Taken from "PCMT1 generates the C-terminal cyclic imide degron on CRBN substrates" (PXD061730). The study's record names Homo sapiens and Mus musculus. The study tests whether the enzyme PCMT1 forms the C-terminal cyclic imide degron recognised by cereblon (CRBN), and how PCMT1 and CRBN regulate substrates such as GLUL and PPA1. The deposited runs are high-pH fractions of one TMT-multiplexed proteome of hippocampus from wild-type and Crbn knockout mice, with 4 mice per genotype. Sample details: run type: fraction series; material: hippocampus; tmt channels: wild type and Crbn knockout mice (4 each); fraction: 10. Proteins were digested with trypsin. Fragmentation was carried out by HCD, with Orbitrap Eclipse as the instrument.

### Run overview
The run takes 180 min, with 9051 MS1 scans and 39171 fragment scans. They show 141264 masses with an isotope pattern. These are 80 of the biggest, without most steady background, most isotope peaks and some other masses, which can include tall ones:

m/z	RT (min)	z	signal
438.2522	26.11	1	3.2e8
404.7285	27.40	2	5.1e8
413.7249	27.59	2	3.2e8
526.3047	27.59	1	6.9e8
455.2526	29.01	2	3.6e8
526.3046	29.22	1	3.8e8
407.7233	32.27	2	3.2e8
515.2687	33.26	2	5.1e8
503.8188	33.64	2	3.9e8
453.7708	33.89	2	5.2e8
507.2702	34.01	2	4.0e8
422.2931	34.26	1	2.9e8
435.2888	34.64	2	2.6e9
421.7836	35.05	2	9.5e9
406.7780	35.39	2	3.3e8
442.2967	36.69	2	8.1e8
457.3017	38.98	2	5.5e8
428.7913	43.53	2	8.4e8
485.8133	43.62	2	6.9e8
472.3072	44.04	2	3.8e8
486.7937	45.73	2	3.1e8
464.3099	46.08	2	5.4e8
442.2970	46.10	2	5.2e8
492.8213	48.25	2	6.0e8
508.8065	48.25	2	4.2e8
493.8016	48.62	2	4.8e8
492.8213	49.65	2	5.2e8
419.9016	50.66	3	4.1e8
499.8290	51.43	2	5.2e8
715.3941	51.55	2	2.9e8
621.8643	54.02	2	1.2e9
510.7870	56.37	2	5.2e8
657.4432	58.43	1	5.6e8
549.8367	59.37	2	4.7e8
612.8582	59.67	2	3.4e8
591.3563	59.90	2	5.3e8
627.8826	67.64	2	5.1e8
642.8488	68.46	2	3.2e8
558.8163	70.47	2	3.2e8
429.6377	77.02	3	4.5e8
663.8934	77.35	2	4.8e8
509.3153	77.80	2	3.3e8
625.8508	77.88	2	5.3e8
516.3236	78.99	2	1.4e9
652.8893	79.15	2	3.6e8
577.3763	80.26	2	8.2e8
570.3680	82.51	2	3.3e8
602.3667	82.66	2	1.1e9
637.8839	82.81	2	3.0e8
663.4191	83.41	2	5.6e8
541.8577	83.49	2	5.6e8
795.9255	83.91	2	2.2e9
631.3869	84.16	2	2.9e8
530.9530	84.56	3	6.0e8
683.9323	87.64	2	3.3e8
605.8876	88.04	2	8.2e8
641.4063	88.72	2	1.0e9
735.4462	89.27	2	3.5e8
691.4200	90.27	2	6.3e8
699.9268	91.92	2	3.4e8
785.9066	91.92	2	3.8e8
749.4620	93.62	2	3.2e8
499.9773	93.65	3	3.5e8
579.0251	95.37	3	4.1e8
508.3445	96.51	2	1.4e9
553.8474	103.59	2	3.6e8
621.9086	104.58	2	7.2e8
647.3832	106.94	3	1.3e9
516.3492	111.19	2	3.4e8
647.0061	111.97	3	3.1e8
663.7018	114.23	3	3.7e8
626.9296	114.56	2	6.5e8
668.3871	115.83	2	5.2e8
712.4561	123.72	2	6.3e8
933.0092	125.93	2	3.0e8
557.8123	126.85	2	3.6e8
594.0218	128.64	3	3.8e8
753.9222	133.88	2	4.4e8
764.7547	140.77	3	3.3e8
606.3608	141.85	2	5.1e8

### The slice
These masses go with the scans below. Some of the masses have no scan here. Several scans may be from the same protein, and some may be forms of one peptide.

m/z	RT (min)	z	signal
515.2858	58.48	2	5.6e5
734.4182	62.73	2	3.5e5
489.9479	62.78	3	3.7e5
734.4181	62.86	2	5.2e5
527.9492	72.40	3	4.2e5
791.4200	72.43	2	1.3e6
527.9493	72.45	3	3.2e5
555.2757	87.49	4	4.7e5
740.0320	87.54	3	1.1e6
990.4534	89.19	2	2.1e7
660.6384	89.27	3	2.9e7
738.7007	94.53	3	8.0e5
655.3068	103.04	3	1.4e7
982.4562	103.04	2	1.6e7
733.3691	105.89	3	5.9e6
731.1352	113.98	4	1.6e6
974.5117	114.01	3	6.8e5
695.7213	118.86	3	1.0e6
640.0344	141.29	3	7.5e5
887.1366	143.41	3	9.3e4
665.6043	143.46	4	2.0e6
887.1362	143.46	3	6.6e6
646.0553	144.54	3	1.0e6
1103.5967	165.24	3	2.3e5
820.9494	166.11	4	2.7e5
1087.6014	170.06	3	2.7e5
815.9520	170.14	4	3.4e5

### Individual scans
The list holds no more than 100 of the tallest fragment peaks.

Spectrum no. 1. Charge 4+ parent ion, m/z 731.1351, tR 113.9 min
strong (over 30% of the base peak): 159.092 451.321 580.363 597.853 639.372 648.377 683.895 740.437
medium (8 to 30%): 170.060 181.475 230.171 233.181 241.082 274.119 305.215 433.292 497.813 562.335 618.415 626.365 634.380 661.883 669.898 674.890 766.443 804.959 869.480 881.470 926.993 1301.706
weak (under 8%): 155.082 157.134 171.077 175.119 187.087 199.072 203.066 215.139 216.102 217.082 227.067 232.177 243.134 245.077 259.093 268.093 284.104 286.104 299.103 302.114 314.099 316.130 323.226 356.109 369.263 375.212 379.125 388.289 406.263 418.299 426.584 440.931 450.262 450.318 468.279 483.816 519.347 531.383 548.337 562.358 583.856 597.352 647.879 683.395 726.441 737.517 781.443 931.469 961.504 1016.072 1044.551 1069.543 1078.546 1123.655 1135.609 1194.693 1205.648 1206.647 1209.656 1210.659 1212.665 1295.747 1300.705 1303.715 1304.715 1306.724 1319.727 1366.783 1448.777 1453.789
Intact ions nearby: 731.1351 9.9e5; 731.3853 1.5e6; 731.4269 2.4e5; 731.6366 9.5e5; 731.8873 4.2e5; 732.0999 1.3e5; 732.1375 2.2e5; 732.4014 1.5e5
Fragment ions: 159.092 [immonium W]; 199.072 [internal-TD-H2O]; 203.066 [internal-DS]; 215.139 [internal-LE-CO]; 217.082 [internal-TD]; 227.067 [internal-ED-H2O]; 241.082 [internal-EE-H2O]; 243.134 [internal-LE]; 245.077 [internal-ED]; 259.093 [internal-EE]; 274.119 [internal-DW-CO]; 302.114 [internal-DW]; 305.215 [tag ion]; 316.130 [internal-WE]; 369.263 [b1++]; 375.212 [y3-NH3++]; 433.292 [b2++]; 451.321 [y1]; 497.813 [b3++]; 562.335 [b4++]; 562.358 [y2-H2O]; 580.363 [y2]; 597.853 [b5++]; 639.372 [b6-H2O++]; 648.377 [b6++]; 674.890 [b7-H2O++]; 683.895 [b7++]; 737.517 [b1]; 740.437 [b8++]; 766.443 [y3]; 804.959 [b9++]; 869.480 [b10++]; 881.470 [y4]; 926.993 [b11++]; 961.504 [b12-H2O++]; 1069.543 [y6]; 1078.546 [b14++]; 1123.655 [b4]; 1194.693 [b5]; 1295.747 [b6]; 1366.783 [b7]
First choice: (+304.21)-K(+304.21)QEEATALEEDSTDWEK(+304.21) (almost certain)

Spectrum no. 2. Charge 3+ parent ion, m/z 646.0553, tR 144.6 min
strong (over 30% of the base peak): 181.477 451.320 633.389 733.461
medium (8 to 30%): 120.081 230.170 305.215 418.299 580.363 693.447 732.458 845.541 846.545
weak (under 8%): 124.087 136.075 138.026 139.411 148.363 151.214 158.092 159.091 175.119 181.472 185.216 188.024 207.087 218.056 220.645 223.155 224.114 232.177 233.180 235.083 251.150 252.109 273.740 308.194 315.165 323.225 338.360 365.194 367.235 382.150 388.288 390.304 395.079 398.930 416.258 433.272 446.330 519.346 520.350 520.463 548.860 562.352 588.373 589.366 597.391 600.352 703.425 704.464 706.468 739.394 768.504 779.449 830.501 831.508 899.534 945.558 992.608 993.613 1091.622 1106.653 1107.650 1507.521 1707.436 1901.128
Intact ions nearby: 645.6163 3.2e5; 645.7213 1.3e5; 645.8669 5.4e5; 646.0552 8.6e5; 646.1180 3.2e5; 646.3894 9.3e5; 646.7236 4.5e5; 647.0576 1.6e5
Fragment ions: 120.081 [immonium F]; 305.215 [tag ion]; 315.165 [internal-TNV]; 365.194 [internal-NHL]; 390.304 [a1]; 418.299 [b1]; 451.320 [y1]; 519.346 [b2]; 562.352 [y2-H2O]; 580.363 [y2]; 633.389 [b3]; 693.447 [y3]; 704.464 [a4]; 732.458 [b4]; 830.501 [y4]; 845.541 [b5]; 992.608 [b6]; 1091.622 [y6]; 1106.653 [b7]; 1107.650 [b7 13C]
First choice: (+304.21)-LTNVLFNHLEK(+304.21) (almost certain)

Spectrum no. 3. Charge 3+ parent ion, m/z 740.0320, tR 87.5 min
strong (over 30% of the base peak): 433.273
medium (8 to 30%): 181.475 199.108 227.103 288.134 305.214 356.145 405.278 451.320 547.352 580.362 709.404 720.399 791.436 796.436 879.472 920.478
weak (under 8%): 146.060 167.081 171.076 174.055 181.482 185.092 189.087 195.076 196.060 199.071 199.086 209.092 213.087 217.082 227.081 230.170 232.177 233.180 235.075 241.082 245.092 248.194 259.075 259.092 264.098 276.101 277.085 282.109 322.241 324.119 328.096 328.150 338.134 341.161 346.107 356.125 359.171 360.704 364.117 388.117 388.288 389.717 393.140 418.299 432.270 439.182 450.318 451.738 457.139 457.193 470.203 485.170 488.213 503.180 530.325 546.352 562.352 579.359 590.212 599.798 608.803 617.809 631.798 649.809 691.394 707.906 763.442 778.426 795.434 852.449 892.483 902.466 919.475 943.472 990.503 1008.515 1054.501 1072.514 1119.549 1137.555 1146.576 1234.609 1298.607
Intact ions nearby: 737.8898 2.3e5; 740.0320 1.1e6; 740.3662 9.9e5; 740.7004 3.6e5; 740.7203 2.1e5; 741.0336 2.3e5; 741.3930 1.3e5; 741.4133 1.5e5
Fragment ions: 189.087 [internal-SE-CO]; 199.071 [internal-SE-H2O]; 199.108 [internal-EP-CO]; 209.092 [internal-EP-H2O]; 217.082 [internal-SE]; 227.103 [internal-EP]; 235.075 [internal-M(+15.99)S]; 241.082 [internal-EE-H2O]; 259.075 [internal-EM(+15.99)-H2O]; 259.092 [internal-EE]; 277.085 [internal-EM(+15.99)]; 288.134 [internal-PW(+3.99)]; 305.214 [tag ion]; 338.134 [internal-EPE-H2O]; 346.107 [internal-EM(+15.99)S-H2O]; 356.145 [internal-EPE]; 359.171 [internal-PW(+3.99)A]; 364.117 [internal-EM(+15.99)S]; 389.717 [y4-H2O++]; 405.278 [a1]; 433.273 [b1]; 451.320 [y1]; 488.213 [internal-PW(+3.99)AE]; 503.180 [internal-PEEM(+15.99)]; 530.325 [b2]; 562.352 [y2-H2O]; 580.362 [y2]; 590.212 [internal-PEEM(+15.99)S]; 617.809 [y8-CH4SO++]; 649.809 [y8++]; 691.394 [y3-H2O]; 709.404 [y3]; 720.399 [b3]; 763.442 [a4]; 778.426 [y4-H2O]; 791.436 [b4]; 796.436 [y4]; 879.472 [y5-CH4SO]; 892.483 [a5]; 902.466 [b5-H2O]; 920.478 [b5]; 943.472 [y5]; 1008.515 [y6-CH4SO]; 1054.501 [y6-H2O]; 1072.514 [y6]; 1137.555 [y7-CH4SO]; 1146.576 [b7]; 1234.609 [y8-CH4SO]; 1298.607 [y8]
First choice: (+304.21)-QPW(+3.99)AEPEEM(+15.99)SEEK(+304.21) (highly likely)

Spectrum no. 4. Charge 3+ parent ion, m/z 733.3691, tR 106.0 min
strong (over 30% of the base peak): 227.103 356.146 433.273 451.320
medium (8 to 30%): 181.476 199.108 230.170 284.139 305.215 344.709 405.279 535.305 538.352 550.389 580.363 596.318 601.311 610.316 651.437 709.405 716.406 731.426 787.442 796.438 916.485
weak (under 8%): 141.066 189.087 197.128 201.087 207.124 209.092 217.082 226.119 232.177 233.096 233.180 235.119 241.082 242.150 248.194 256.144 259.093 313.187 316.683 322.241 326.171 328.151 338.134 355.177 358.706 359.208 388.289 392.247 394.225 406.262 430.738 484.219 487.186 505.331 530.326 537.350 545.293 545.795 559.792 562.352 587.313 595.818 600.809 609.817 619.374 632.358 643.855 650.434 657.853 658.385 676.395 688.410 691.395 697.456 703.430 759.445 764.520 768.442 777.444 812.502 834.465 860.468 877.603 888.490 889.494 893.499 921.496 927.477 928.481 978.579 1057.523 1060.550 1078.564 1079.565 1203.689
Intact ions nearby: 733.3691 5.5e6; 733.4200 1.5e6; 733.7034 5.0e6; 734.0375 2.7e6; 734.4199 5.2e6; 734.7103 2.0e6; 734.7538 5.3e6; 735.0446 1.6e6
Compared with scan 3, this peptide measures about 19.99 Da lighter. The peaks in common include scan 3's b1, b2, y1, y2, y3 and y4.
Fragment ions: 305.215 [tag ion]; 338.134 [internal-EPE-H2O]; 355.177 [internal-PWA]; 356.146 [internal-EPE]; 405.279 [a1]; 433.273 [b1]; 451.320 [y1]; 484.219 [internal-PWAE]; 487.186 [internal-PEEM]; 530.326 [b2]; 562.352 [y2-H2O]; 580.363 [y2]; 688.410 [a3]; 691.395 [y3-H2O]; 709.405 [y3]; 716.406 [b3]; 759.445 [a4]; 787.442 [b4]; 796.438 [y4]; 888.490 [a5]; 889.494 [a5 13C]; 916.485 [b5]; 927.477 [y5]
First choice: (+304.21)-QPWAEPEEMSEEK(+304.21) (almost certain)

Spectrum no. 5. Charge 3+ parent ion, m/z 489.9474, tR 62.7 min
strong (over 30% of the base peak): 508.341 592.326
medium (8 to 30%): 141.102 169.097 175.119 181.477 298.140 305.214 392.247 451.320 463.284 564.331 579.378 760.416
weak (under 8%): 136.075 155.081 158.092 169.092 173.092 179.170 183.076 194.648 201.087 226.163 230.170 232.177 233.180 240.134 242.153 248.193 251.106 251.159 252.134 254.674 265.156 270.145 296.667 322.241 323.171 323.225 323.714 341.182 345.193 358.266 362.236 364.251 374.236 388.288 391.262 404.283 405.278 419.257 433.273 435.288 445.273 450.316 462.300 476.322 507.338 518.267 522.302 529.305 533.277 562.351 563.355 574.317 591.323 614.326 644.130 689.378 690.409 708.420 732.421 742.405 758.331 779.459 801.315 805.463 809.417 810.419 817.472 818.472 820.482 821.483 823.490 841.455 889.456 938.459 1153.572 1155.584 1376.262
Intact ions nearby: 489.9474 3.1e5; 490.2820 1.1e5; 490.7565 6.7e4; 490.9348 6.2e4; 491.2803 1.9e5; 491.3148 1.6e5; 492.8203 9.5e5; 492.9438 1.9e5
Fragment ions: 141.102 [internal-PA-CO]; 169.097 [internal-PA]; 173.092 [internal-AE-CO]; 183.076 [internal-AE-H2O]; 201.087 [internal-AE]; 226.163 [y1++]; 254.674 [y2++]; 298.140 [internal-AEP]; 305.214 [tag ion]; 364.251 [a1]; 392.247 [b1]; 435.288 [a2]; 445.273 [b2-H2O]; 451.320 [y1]; 463.284 [b2]; 508.341 [y2]; 562.351 [y3-NH3]; 564.331 [a3]; 574.317 [b3-H2O]; 579.378 [y3]; 592.326 [b3]; 689.378 [b4]; 690.409 [y4-H2O]; 708.420 [y4]; 732.421 [a5]; 742.405 [b5-H2O]; 760.416 [b5]; 779.459 [y5]; 889.456 [b6]
First choice: (+304.21)-SAEPAEAGK(+304.21) (almost certain)

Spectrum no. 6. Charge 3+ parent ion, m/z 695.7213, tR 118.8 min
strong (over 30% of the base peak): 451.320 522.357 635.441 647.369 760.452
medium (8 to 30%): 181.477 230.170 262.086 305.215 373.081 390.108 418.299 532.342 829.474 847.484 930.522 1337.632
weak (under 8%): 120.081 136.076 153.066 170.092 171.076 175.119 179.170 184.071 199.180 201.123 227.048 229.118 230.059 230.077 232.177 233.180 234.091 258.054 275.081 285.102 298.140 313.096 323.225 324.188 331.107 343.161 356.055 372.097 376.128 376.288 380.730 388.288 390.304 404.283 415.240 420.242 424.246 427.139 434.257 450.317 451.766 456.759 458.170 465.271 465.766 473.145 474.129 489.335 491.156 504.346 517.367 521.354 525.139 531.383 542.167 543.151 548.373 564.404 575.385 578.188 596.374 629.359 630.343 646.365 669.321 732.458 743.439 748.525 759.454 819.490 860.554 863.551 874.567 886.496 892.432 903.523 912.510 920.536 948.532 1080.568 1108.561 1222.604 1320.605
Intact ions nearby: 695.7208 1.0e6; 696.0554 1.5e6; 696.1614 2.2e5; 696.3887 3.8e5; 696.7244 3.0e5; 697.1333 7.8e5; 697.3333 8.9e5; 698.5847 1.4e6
Fragment ions: 201.123 [internal-LS]; 229.118 [internal-DL]; 230.077 [internal-ND]; 234.091 [internal-TC(+57.02)-CO]; 262.086 [internal-TC(+57.02)]; 275.081 [internal-C(+57.02)N]; 305.215 [tag ion]; 343.161 [internal-NDL]; 376.128 [internal-TC(+57.02)N]; 390.108 [internal-C(+57.02)ND]; 390.304 [a1]; 418.299 [b1]; 451.320 [y1]; 491.156 [internal-TC(+57.02)ND]; 504.346 [a2]; 522.357 [y2]; 532.342 [b2]; 629.359 [b3-H2O]; 630.343 [b3-NH3]; 635.441 [y3]; 647.369 [b3]; 732.458 [a4]; 748.525 [y4]; 760.452 [b4]; 819.490 [a5]; 829.474 [b5-H2O]; 847.484 [b5]; 863.551 [y5]; 920.536 [a6]; 930.522 [b6-H2O]; 948.532 [b6]; 1080.568 [a7]; 1108.561 [b7]; 1222.604 [b8]; 1320.605 [b9-NH3]; 1337.632 [b9]
First choice: (+304.21)-LNDLSTC(+57.02)NDLIAK(+304.21) (almost certain)

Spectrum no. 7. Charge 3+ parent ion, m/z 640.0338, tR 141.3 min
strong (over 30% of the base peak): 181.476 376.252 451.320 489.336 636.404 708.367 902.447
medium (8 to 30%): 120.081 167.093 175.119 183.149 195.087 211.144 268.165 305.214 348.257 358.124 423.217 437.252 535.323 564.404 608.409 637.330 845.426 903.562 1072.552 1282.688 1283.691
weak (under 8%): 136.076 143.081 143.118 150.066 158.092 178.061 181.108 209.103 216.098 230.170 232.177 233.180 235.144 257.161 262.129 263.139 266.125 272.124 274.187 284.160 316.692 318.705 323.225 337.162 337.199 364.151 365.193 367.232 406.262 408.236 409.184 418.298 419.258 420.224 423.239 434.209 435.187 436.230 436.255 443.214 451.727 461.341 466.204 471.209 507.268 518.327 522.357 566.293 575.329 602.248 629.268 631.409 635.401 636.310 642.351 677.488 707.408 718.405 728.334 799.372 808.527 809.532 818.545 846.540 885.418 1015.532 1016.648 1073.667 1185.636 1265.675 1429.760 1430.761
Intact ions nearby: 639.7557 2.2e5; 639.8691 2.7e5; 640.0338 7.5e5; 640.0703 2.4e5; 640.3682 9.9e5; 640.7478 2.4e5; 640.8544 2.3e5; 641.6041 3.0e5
Fragment ions: 120.081 [immonium F]; 136.076 [immonium Y]; 143.081 [internal-AA]; 158.092 [y1-NH3]; 167.093 [internal-GH-CO]; 175.119 [y1]; 181.108 [internal-HA-CO]; 183.149 [internal-PL-CO]; 195.087 [internal-GH]; 209.103 [internal-HA]; 211.144 [internal-PL]; 235.144 [internal-YV-CO]; 257.161 [y2-NH3]; 263.139 [internal-YV]; 266.125 [internal-GHA]; 268.165 [internal-PLG]; 272.124 [internal-AAE]; 274.187 [y2]; 305.214 [tag ion]; 337.162 [internal-GHAA]; 348.257 [a1]; 364.151 [internal-AEY]; 365.193 [internal-GLGH]; 376.252 [b1]; 409.184 [internal-HAAE]; 420.224 [y3-NH3]; 423.217 [y7++]; 435.187 [internal-AAEY]; 437.252 [y3]; 443.214 [y8-NH3++]; 451.727 [y8++]; 461.341 [a2]; 489.336 [b2]; 566.293 [y4]; 575.329 [internal-PLGLGH]; 608.409 [a3]; 636.404 [b3]; 637.330 [y5]; 708.367 [y6]; 818.545 [a5]; 845.426 [y7]; 846.540 [b5]; 885.418 [y8-NH3]; 902.447 [y8]; 903.562 [b6]; 1015.532 [y9]; 1016.648 [b7]; 1072.552 [y10]; 1073.667 [b8]; 1185.636 [y11]; 1265.675 [y12-NH3]; 1282.688 [y12]; 1283.691 [y12 13C]; 1429.760 [y13]; 1430.761 [y13 13C]
First choice: (+304.21)-ALFPLGLGHAAEYVR (highly likely)

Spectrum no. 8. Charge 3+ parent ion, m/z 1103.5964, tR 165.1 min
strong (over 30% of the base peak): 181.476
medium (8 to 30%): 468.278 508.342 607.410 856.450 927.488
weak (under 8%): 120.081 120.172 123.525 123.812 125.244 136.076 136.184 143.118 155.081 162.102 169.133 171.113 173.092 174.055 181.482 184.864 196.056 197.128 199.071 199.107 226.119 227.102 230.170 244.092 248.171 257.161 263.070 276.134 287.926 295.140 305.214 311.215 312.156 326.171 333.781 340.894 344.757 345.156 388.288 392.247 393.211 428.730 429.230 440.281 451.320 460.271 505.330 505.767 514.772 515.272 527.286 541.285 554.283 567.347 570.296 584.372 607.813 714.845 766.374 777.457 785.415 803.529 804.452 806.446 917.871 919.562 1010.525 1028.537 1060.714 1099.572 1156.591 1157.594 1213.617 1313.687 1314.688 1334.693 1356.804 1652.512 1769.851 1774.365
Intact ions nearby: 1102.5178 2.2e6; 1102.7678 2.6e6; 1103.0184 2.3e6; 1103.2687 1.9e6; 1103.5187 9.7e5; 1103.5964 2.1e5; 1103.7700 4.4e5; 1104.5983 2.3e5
Fragment ions: 120.081 [immonium F]; 136.076 [immonium Y]; 305.214 [tag ion]; 326.171 [internal-PVE]; 440.281 [a1]; 451.320 [y1]; 468.278 [b1]; 508.342 [y2]; 554.283 [internal-PVEID]; 567.347 [b2]; 607.410 [y3]; 785.415 [b3]; 803.529 [y5-CH4SO]; 856.450 [b4]; 927.488 [b5]; 1010.525 [b6-H2O]; 1028.537 [b6]; 1099.572 [b7]; 1156.591 [b8]; 1213.617 [b9]; 1356.804 [y10-CH4SO]
First choice: (+304.21)-YVW(+31.99)AATAGGVFQSITPVEIDM(+15.99)IVGK(+304.21) (highly likely); else (+304.21)-YVW(+31.99)AATAGGVFQSITP(+15.99)VEIDMIVGK(+304.21) (less likely)

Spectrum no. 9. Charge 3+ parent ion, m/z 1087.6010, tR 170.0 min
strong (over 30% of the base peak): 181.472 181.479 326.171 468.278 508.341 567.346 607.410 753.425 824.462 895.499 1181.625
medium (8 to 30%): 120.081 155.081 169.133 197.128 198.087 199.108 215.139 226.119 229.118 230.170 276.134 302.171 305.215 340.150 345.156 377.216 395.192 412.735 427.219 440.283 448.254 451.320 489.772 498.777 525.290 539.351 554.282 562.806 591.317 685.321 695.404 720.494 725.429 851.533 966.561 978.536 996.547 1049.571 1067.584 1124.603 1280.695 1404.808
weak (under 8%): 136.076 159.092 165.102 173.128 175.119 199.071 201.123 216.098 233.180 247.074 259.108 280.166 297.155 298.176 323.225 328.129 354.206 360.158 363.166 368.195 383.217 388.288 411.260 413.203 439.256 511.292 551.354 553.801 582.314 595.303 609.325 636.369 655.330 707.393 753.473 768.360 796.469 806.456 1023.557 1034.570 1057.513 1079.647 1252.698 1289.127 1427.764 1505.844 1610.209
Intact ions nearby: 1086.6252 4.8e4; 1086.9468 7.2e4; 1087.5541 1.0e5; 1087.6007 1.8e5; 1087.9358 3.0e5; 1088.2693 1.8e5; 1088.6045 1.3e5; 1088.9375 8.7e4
Against scan 8, the neutral mass is about 47.99 Da lighter. Shared peaks include that scan's b1, b2, y1, y2 and y3.
Fragment ions: 120.081 [immonium F]; 136.076 [immonium Y]; 159.092 [immonium W]; 169.133 [internal-PV-CO]; 173.128 [internal-SI-CO]; 197.128 [internal-PV]; 198.087 [internal-QS-H2O]; 199.108 [internal-TP]; 201.123 [internal-SI]; 215.139 [internal-IT]; 216.098 [internal-QS]; 229.118 [internal-VE]; 247.074 [internal-DM]; 276.134 [internal-FQ]; 280.166 [internal-TPV-H2O]; 298.176 [internal-TPV]; 302.171 [internal-SIT]; 305.215 [tag ion]; 326.171 [internal-PVE]; 345.156 [internal-FQS-H2O]; 360.158 [internal-IDM]; 363.166 [internal-FQS]; 411.260 [internal-ITPV]; 427.219 [internal-TPVE]; 439.256 [internal-PVEI]; 440.283 [a1]; 451.320 [y1]; 468.278 [b1]; 508.341 [y2]; 539.351 [a2]; 554.282 [internal-PVEID]; 567.346 [b2]; 607.410 [y3]; 685.321 [internal-PVEIDM]; 720.494 [y4]; 725.429 [a3]; 753.425 [b3]; 796.469 [a4]; 806.456 [b4-H2O]; 824.462 [b4]; 851.533 [y5]; 895.499 [b5]; 966.561 [y6]; 978.536 [b6-H2O]; 996.547 [b6]; 1049.571 [b7-H2O]; 1067.584 [b7]; 1079.647 [y7]; 1124.603 [b8]; 1181.625 [b9]; 1252.698 [a10]; 1280.695 [b10]; 1404.808 [y10]; 1427.764 [b11]; 1505.844 [y11]
First choice: (+304.21)-YVWAATAGGVFQSITPVEIDMIVGK(+304.21) (almost certain)

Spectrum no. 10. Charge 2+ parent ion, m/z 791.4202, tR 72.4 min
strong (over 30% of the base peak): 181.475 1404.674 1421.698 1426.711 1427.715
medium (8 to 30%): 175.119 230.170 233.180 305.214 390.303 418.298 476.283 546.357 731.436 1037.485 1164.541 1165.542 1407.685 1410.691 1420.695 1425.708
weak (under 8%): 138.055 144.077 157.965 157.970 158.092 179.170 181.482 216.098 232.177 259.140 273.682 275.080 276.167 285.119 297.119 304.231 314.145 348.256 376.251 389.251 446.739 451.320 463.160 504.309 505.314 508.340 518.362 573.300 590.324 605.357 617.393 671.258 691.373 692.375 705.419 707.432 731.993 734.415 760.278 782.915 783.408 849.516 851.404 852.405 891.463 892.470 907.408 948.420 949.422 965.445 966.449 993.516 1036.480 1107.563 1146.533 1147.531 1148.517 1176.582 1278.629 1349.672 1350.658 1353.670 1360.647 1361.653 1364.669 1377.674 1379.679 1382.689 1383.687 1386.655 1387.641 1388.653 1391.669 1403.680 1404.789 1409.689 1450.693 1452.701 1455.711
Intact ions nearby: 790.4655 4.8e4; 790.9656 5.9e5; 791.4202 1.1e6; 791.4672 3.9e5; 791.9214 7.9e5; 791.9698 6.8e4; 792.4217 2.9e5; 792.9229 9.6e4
Fragment ions: 158.092 [y1-NH3]; 175.119 [y1]; 259.140 [y2-NH3]; 276.167 [y2]; 305.214 [tag ion]; 314.145 [internal-QAN]; 389.251 [y3]; 390.303 [a1]; 418.298 [b1]; 463.160 [internal-C(+57.02)TNS]; 476.283 [y4]; 518.362 [a2]; 546.357 [b2]; 573.300 [y5-NH3]; 590.324 [y5]; 617.393 [b3]; 691.373 [y6]; 731.436 [b4]; 851.404 [y7]; 891.463 [b5]; 948.420 [y8-NH3]; 965.445 [y8]; 966.449 [y8 13C]; 1036.480 [y9]; 1146.533 [y10-H2O]; 1164.541 [y10]
First choice: (+304.21)-LQANC(+57.02)TNSITR (almost certain)

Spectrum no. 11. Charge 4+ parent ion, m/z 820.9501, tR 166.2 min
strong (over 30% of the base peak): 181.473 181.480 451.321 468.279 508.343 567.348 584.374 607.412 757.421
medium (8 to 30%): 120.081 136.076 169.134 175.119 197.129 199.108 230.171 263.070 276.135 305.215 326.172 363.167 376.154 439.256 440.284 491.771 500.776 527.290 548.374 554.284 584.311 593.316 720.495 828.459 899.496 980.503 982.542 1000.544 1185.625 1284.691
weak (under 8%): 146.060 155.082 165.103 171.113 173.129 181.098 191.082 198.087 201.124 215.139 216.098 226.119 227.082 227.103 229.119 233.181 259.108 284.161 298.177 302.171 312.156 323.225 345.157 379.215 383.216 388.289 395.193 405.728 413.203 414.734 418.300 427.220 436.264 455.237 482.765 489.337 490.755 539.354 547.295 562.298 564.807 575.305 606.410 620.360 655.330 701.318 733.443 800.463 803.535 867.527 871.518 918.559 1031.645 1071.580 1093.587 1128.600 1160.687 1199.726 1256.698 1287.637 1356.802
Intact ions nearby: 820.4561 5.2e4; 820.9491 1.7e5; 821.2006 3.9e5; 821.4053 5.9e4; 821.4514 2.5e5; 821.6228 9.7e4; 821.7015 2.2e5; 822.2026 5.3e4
Compared with scan 9, the neutral mass is about 19.99 Da heavier. Shared peaks include that scan's b1, b2, y1, y2, y3 and y4.
Fragment ions: 120.081 [immonium F]; 136.076 [immonium Y]; 169.134 [internal-PV-CO]; 171.113 [internal-TP-CO]; 173.129 [internal-SI-CO]; 181.098 [internal-TP-H2O]; 197.129 [internal-PV]; 198.087 [internal-QS-H2O]; 199.108 [internal-TP]; 201.124 [internal-SI]; 215.139 [internal-IT]; 216.098 [internal-QS]; 229.119 [internal-VE]; 263.070 [internal-DM(+15.99)]; 276.135 [internal-FQ]; 284.161 [internal-SIT-H2O]; 298.177 [internal-TPV]; 302.171 [internal-SIT]; 305.215 [tag ion]; 326.172 [internal-PVE]; 345.157 [internal-FQS-H2O]; 363.167 [internal-FQS]; 376.154 [internal-IDM(+15.99)]; 427.220 [internal-TPVE]; 439.256 [internal-PVEI]; 440.284 [a1]; 451.321 [y1]; 468.279 [b1]; 508.343 [y2]; 539.354 [a2]; 554.284 [internal-PVEID]; 567.348 [b2]; 607.412 [y3]; 701.318 [internal-PVEIDM(+15.99)]; 720.495 [y4]; 757.421 [b3]; 800.463 [a4]; 803.535 [y5-CH4SO]; 828.459 [b4]; 867.527 [y5]; 899.496 [b5]; 918.559 [y6-CH4SO]; 1000.544 [b6]; 1031.645 [y7-CH4SO]; 1071.580 [b7]; 1128.600 [b8]; 1160.687 [y8-CH4SO]; 1185.625 [b9]; 1256.698 [a10]; 1284.691 [b10]; 1356.802 [y10-CH4SO]
First choice: (+304.21)-YVW(+3.99)AATAGGVFQSITPVEIDM(+15.99)IVGK(+304.21) (highly likely)

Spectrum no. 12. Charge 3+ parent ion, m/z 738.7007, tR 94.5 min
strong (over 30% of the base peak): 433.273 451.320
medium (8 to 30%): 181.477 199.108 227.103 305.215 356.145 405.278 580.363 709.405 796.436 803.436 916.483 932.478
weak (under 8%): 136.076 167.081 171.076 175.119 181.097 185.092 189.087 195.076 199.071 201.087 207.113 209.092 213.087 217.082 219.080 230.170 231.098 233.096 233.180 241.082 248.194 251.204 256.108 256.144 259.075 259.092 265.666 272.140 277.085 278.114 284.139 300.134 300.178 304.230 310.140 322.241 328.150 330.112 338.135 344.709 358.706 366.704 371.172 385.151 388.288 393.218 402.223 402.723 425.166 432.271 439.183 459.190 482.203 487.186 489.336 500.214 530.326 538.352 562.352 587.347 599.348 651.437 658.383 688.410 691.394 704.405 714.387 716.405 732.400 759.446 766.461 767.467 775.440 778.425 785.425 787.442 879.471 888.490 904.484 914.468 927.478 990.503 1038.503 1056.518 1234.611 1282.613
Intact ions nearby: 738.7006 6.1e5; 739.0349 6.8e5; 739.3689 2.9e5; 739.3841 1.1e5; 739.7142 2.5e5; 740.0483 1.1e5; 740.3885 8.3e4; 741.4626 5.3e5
Compared with scan 3, this peptide measures about 3.99 Da lighter. The peaks in common include that scan's b1, b2, y1, y2, y3 and y4.
Fragment ions: 189.087 [internal-SE-CO]; 199.071 [internal-SE-H2O]; 199.108 [internal-EP-CO]; 201.087 [internal-AE]; 209.092 [internal-EP-H2O]; 217.082 [internal-SE]; 219.080 [internal-MS]; 227.103 [internal-EP]; 231.098 [internal-EE-CO]; 241.082 [internal-EE-H2O]; 259.092 [internal-EE]; 272.140 [internal-PW(+15.99)-CO]; 300.134 [internal-PW(+15.99)]; 305.215 [tag ion]; 338.135 [internal-EPE-H2O]; 356.145 [internal-EPE]; 371.172 [internal-PW(+15.99)A]; 405.278 [a1]; 433.273 [b1]; 451.320 [y1]; 487.186 [internal-PEEM]; 500.214 [internal-PW(+15.99)AE]; 530.326 [b2]; 562.352 [y2-H2O]; 580.363 [y2]; 691.394 [y3-H2O]; 704.405 [a3]; 709.405 [y3]; 714.387 [b3-H2O]; 732.400 [b3]; 775.440 [a4]; 778.425 [y4-H2O]; 785.425 [b4-H2O]; 796.436 [y4]; 803.436 [b4]; 904.484 [a5]; 914.468 [b5-H2O]; 927.478 [y5]; 932.478 [b5]; 1038.503 [y6-H2O]; 1056.518 [y6]; 1282.613 [y8]
First choice: (+304.21)-QPW(+15.99)AEPEEMSEEK(+304.21) (almost certain)

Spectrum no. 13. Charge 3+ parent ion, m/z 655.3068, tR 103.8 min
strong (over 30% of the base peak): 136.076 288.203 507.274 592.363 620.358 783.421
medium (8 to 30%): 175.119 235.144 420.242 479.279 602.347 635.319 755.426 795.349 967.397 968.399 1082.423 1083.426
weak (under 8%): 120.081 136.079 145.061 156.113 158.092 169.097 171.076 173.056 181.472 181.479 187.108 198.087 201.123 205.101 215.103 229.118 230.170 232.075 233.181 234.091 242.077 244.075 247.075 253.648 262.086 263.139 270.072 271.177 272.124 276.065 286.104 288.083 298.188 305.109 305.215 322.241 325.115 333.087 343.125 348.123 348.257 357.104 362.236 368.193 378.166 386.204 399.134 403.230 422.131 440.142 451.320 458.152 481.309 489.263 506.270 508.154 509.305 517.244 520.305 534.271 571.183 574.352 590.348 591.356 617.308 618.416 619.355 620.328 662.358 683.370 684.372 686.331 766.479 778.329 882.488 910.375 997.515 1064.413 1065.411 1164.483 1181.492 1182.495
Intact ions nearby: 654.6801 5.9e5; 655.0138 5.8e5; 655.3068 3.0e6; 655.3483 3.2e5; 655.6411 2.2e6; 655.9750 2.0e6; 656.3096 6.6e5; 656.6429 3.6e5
Fragment ions: 136.076 [immonium Y]; 145.061 [internal-DG-CO]; 158.092 [y1-NH3]; 173.056 [internal-DG]; 175.119 [y1]; 187.108 [internal-VD-CO]; 201.123 [internal-SL]; 215.103 [internal-VD]; 229.118 [internal-DI]; 234.091 [internal-C(+57.02)T-CO]; 235.144 [internal-YV-CO]; 244.075 [internal-C(+57.02)T-H2O]; 247.075 [internal-MD]; 262.086 [internal-C(+57.02)T]; 263.139 [internal-YV]; 271.177 [y2-NH3]; 272.124 [internal-VDG]; 276.065 [internal-DC(+57.02)]; 288.083 [internal-DGD]; 288.203 [y2]; 305.215 [tag ion]; 333.087 [internal-GDC(+57.02)]; 348.123 [internal-TMD]; 378.166 [internal-YVD]; 386.204 [y3-NH3]; 403.230 [y3]; 420.242 [b1]; 479.279 [a2]; 489.263 [b2-H2O]; 507.274 [b2]; 508.154 [internal-DC(+57.02)TM]; 517.244 [y4-NH3]; 534.271 [y4]; 592.363 [a3]; 602.347 [b3-H2O]; 617.308 [y5-H2O]; 620.358 [b3]; 635.319 [y5]; 755.426 [a4]; 778.329 [y6-NH3]; 783.421 [b4]; 795.349 [y6]; 882.488 [b5]; 910.375 [y7]; 967.397 [y8]; 997.515 [b6]; 1064.413 [y9-H2O]; 1065.411 [y9-H2O 13C]; 1082.423 [y9]; 1181.492 [y10]
First choice: (+304.21)-DSLYVDGDC(+57.02)TMDIR (almost certain)

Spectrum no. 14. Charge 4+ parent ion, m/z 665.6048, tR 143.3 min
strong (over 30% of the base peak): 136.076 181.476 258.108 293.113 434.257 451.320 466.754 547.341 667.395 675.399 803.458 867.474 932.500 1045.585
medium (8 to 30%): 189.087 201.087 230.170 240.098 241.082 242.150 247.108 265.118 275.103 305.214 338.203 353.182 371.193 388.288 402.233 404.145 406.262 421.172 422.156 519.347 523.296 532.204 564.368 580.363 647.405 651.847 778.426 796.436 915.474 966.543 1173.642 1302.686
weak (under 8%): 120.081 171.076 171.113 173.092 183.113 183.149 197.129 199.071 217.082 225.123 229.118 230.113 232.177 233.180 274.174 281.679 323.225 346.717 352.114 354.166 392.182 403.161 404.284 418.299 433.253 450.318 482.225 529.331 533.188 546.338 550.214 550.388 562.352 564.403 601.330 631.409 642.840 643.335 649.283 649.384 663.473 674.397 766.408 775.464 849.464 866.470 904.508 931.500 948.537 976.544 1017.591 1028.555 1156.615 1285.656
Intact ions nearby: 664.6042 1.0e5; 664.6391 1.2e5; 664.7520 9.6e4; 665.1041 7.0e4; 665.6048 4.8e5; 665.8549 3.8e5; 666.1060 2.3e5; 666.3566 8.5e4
Fragment ions: 136.076 [immonium Y]; 171.113 [internal-VA]; 173.092 [internal-AE-CO]; 189.087 [internal-ES-CO]; 199.071 [internal-ES-H2O]; 201.087 [internal-AE]; 217.082 [internal-ES]; 229.118 [internal-EV]; 230.113 [internal-QE-CO]; 240.098 [internal-QE-H2O]; 242.150 [internal-LQ]; 258.108 [internal-QE]; 265.118 [internal-EY-CO]; 275.103 [internal-EY-H2O]; 281.679 [y2-H2O++]; 293.113 [internal-EY]; 305.214 [tag ion]; 353.182 [internal-QEL-H2O]; 371.193 [internal-QEL]; 392.182 [internal-YEV]; 403.161 [internal-QEY-H2O]; 404.145 [internal-EYE-H2O]; 406.262 [a1]; 421.172 [internal-QEY]; 422.156 [internal-EYE]; 434.257 [b1]; 451.320 [y1]; 519.347 [a2]; 529.331 [b2-H2O]; 547.341 [b2]; 550.214 [internal-QEYE]; 562.352 [y2-H2O]; 580.363 [y2]; 647.405 [a3]; 649.384 [y3-H2O]; 667.395 [y3]; 675.399 [b3]; 775.464 [a4]; 778.426 [y4-H2O]; 796.436 [y4]; 803.458 [b4]; 849.464 [y5-H2O]; 867.474 [y5]; 904.508 [a5]; 915.474 [b5-NH3]; 932.500 [b5]; 948.537 [y6-H2O]; 966.543 [y6]; 1017.591 [a6]; 1028.555 [b6-NH3]; 1045.585 [b6]; 1156.615 [b7-NH3]; 1173.642 [b7]; 1285.656 [b8-NH3]; 1302.686 [b8]
First choice: (+304.21)-ELQQELQEYEVVAESEK(+304.21) (almost certain)

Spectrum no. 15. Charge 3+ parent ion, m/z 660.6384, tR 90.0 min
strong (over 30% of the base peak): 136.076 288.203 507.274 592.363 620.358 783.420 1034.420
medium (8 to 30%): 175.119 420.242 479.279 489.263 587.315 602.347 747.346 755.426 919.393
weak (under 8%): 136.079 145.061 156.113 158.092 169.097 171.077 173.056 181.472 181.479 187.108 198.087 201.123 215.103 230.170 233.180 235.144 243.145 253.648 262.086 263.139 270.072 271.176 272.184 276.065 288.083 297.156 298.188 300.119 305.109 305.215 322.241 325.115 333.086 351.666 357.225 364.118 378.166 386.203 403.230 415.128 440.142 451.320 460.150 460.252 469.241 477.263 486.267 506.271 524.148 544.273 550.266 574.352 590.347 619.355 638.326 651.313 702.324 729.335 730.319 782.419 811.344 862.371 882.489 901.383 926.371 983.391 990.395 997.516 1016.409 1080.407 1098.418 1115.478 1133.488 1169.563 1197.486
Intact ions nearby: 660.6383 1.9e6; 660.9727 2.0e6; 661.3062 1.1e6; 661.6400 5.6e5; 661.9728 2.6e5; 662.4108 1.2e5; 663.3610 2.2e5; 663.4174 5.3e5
Relative to scan 13, this peptide measures about 15.99 Da heavier. The peaks in common include that scan's b2, b3, b4, b5, b6, y1, y2 and y3. Shifted by that mass: scan 13's y4 to 550.266, y5 to 651.313, y6 to 811.344, y7 to 926.371, y8 to 983.391.
Fragment ions: 136.076 [immonium Y]; 145.061 [internal-DG-CO]; 158.092 [y1-NH3]; 173.056 [internal-DG]; 175.119 [y1]; 187.108 [internal-VD-CO]; 201.123 [internal-SL]; 215.103 [internal-VD]; 235.144 [internal-YV-CO]; 262.086 [internal-C(+57.02)T]; 263.139 [internal-YV]; 271.176 [y2-NH3]; 276.065 [internal-DC(+57.02)]; 288.083 [internal-DGD]; 288.203 [y2]; 305.215 [tag ion]; 333.086 [internal-GDC(+57.02)]; 364.118 [internal-TM(+15.99)D]; 378.166 [internal-YVD]; 386.203 [y3-NH3]; 403.230 [y3]; 420.242 [b1]; 479.279 [a2]; 486.267 [y4-CH4SO]; 489.263 [b2-H2O]; 507.274 [b2]; 524.148 [internal-DC(+57.02)TM(+15.99)]; 550.266 [y4]; 587.315 [y5-CH4SO]; 592.363 [a3]; 602.347 [b3-H2O]; 620.358 [b3]; 651.313 [y5]; 747.346 [y6-CH4SO]; 755.426 [a4]; 783.420 [b4]; 811.344 [y6]; 862.371 [y7-CH4SO]; 882.489 [b5]; 919.393 [y8-CH4SO]; 926.371 [y7]; 983.391 [y8]; 997.516 [b6]; 1034.420 [y9-CH4SO]; 1080.407 [y9-H2O]; 1098.418 [y9]; 1133.488 [y10-CH4SO]; 1169.563 [b8]; 1197.486 [y10]
First choice: (+304.21)-DSLYVDGDC(+57.02)TM(+15.99)DIR (almost certain)

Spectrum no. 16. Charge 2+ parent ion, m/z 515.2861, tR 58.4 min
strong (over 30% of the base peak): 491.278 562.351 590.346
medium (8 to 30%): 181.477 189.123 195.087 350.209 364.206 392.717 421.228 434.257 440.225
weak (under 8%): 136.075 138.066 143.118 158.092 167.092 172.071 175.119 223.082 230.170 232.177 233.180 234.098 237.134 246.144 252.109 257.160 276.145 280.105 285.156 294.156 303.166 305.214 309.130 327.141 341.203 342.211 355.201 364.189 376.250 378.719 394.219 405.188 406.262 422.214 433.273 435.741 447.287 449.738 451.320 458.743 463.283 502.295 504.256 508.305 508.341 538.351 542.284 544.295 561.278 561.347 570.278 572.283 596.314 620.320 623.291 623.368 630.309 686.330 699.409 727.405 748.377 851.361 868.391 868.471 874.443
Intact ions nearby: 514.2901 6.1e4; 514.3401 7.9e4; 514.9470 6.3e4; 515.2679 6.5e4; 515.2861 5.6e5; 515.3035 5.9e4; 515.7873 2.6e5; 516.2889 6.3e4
Fragment ions: 167.092 [internal-HG-CO]; 172.071 [internal-GGG]; 189.123 [y2]; 195.087 [internal-HG]; 237.134 [internal-VH]; 246.144 [y3]; 252.109 [internal-HGG]; 285.156 [y4-H2O]; 294.156 [internal-GVH]; 303.166 [y4]; 305.214 [tag ion]; 309.130 [internal-HGGG]; 355.201 [b4-H2O++]; 364.206 [b4++]; 392.717 [b5++]; 406.262 [a1]; 421.228 [b6++]; 434.257 [b1]; 440.225 [y5]; 449.738 [b7++]; 463.283 [a2]; 491.278 [b2]; 562.351 [a3]; 590.346 [b3]; 596.314 [y7]; 699.409 [a4]; 727.405 [b4]
First choice: (+304.21)-EGVHGGGL (almost certain)

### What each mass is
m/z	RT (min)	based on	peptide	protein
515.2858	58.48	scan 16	(+304.21)-EGVHGGGL	Pfn2
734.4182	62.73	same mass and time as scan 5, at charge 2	(+304.21)-SAEPAEAGK(+304.21)	Mecp2
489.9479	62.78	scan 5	(+304.21)-SAEPAEAGK(+304.21)	Mecp2
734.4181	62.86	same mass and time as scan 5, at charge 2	(+304.21)-SAEPAEAGK(+304.21)	Mecp2
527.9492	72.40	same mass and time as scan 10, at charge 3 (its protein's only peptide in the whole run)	(+304.21)-LQANC(+57.02)TNSITR	Tmem120a (rests on one peptide)
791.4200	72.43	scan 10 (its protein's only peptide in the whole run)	(+304.21)-LQANC(+57.02)TNSITR	Tmem120a (rests on one peptide)
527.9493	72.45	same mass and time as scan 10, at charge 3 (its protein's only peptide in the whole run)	(+304.21)-LQANC(+57.02)TNSITR	Tmem120a (rests on one peptide)
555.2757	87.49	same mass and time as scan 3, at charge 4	(+304.21)-QPW(+3.99)AEPEEM(+15.99)SEEK(+304.21)	Slc17a7
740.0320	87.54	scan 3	(+304.21)-QPW(+3.99)AEPEEM(+15.99)SEEK(+304.21)	Slc17a7
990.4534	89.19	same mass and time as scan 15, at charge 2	(+304.21)-DSLYVDGDC(+57.02)TM(+15.99)DIR	Pfn2
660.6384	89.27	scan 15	(+304.21)-DSLYVDGDC(+57.02)TM(+15.99)DIR	Pfn2
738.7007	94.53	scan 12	(+304.21)-QPW(+15.99)AEPEEMSEEK(+304.21)	Slc17a7
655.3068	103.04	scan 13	(+304.21)-DSLYVDGDC(+57.02)TMDIR	Pfn2
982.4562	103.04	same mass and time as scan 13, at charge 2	(+304.21)-DSLYVDGDC(+57.02)TMDIR	Pfn2
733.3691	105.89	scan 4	(+304.21)-QPWAEPEEMSEEK(+304.21)	Slc17a7
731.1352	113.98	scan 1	(+304.21)-K(+304.21)QEEATALEEDSTDWEK(+304.21)	Syap1
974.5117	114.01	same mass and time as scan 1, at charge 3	(+304.21)-K(+304.21)QEEATALEEDSTDWEK(+304.21)	Syap1
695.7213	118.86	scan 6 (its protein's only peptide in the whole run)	(+304.21)-LNDLSTC(+57.02)NDLIAK(+304.21)	Osbp2 (rests on one peptide)
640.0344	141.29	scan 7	(+304.21)-ALFPLGLGHAAEYVR	-
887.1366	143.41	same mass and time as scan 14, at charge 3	(+304.21)-ELQQELQEYEVVAESEK(+304.21)	Syap1
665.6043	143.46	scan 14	(+304.21)-ELQQELQEYEVVAESEK(+304.21)	Syap1
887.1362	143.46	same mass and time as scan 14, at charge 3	(+304.21)-ELQQELQEYEVVAESEK(+304.21)	Syap1
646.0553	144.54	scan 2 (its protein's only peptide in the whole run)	(+304.21)-LTNVLFNHLEK(+304.21)	Rpap3 (rests on one peptide)
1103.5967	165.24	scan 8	(+304.21)-YVW(+31.99)AATAGGVFQSITPVEIDM(+15.99)IVGK(+304.21) (site uncertain)	Pfn2
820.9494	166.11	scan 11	(+304.21)-YVW(+3.99)AATAGGVFQSITPVEIDM(+15.99)IVGK(+304.21)	Pfn2
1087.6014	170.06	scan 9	(+304.21)-YVWAATAGGVFQSITPVEIDMIVGK(+304.21)	Pfn2
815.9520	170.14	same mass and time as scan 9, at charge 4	(+304.21)-YVWAATAGGVFQSITPVEIDMIVGK(+304.21)	Pfn2

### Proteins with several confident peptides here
- Scans 1 and 14: 2 peptides of Synapse-associated protein 1 (Syap1, Q9D5V6). These scans cover residues 316-349 of its 365 residues.
- Scans 8, 9, 11, 13, 15 and 16: 3 peptides of Profilin-2 (Pfn2, Q9JJV2). These scans cover residues 30-54, 76-89 and 117-124 of its 140 residues.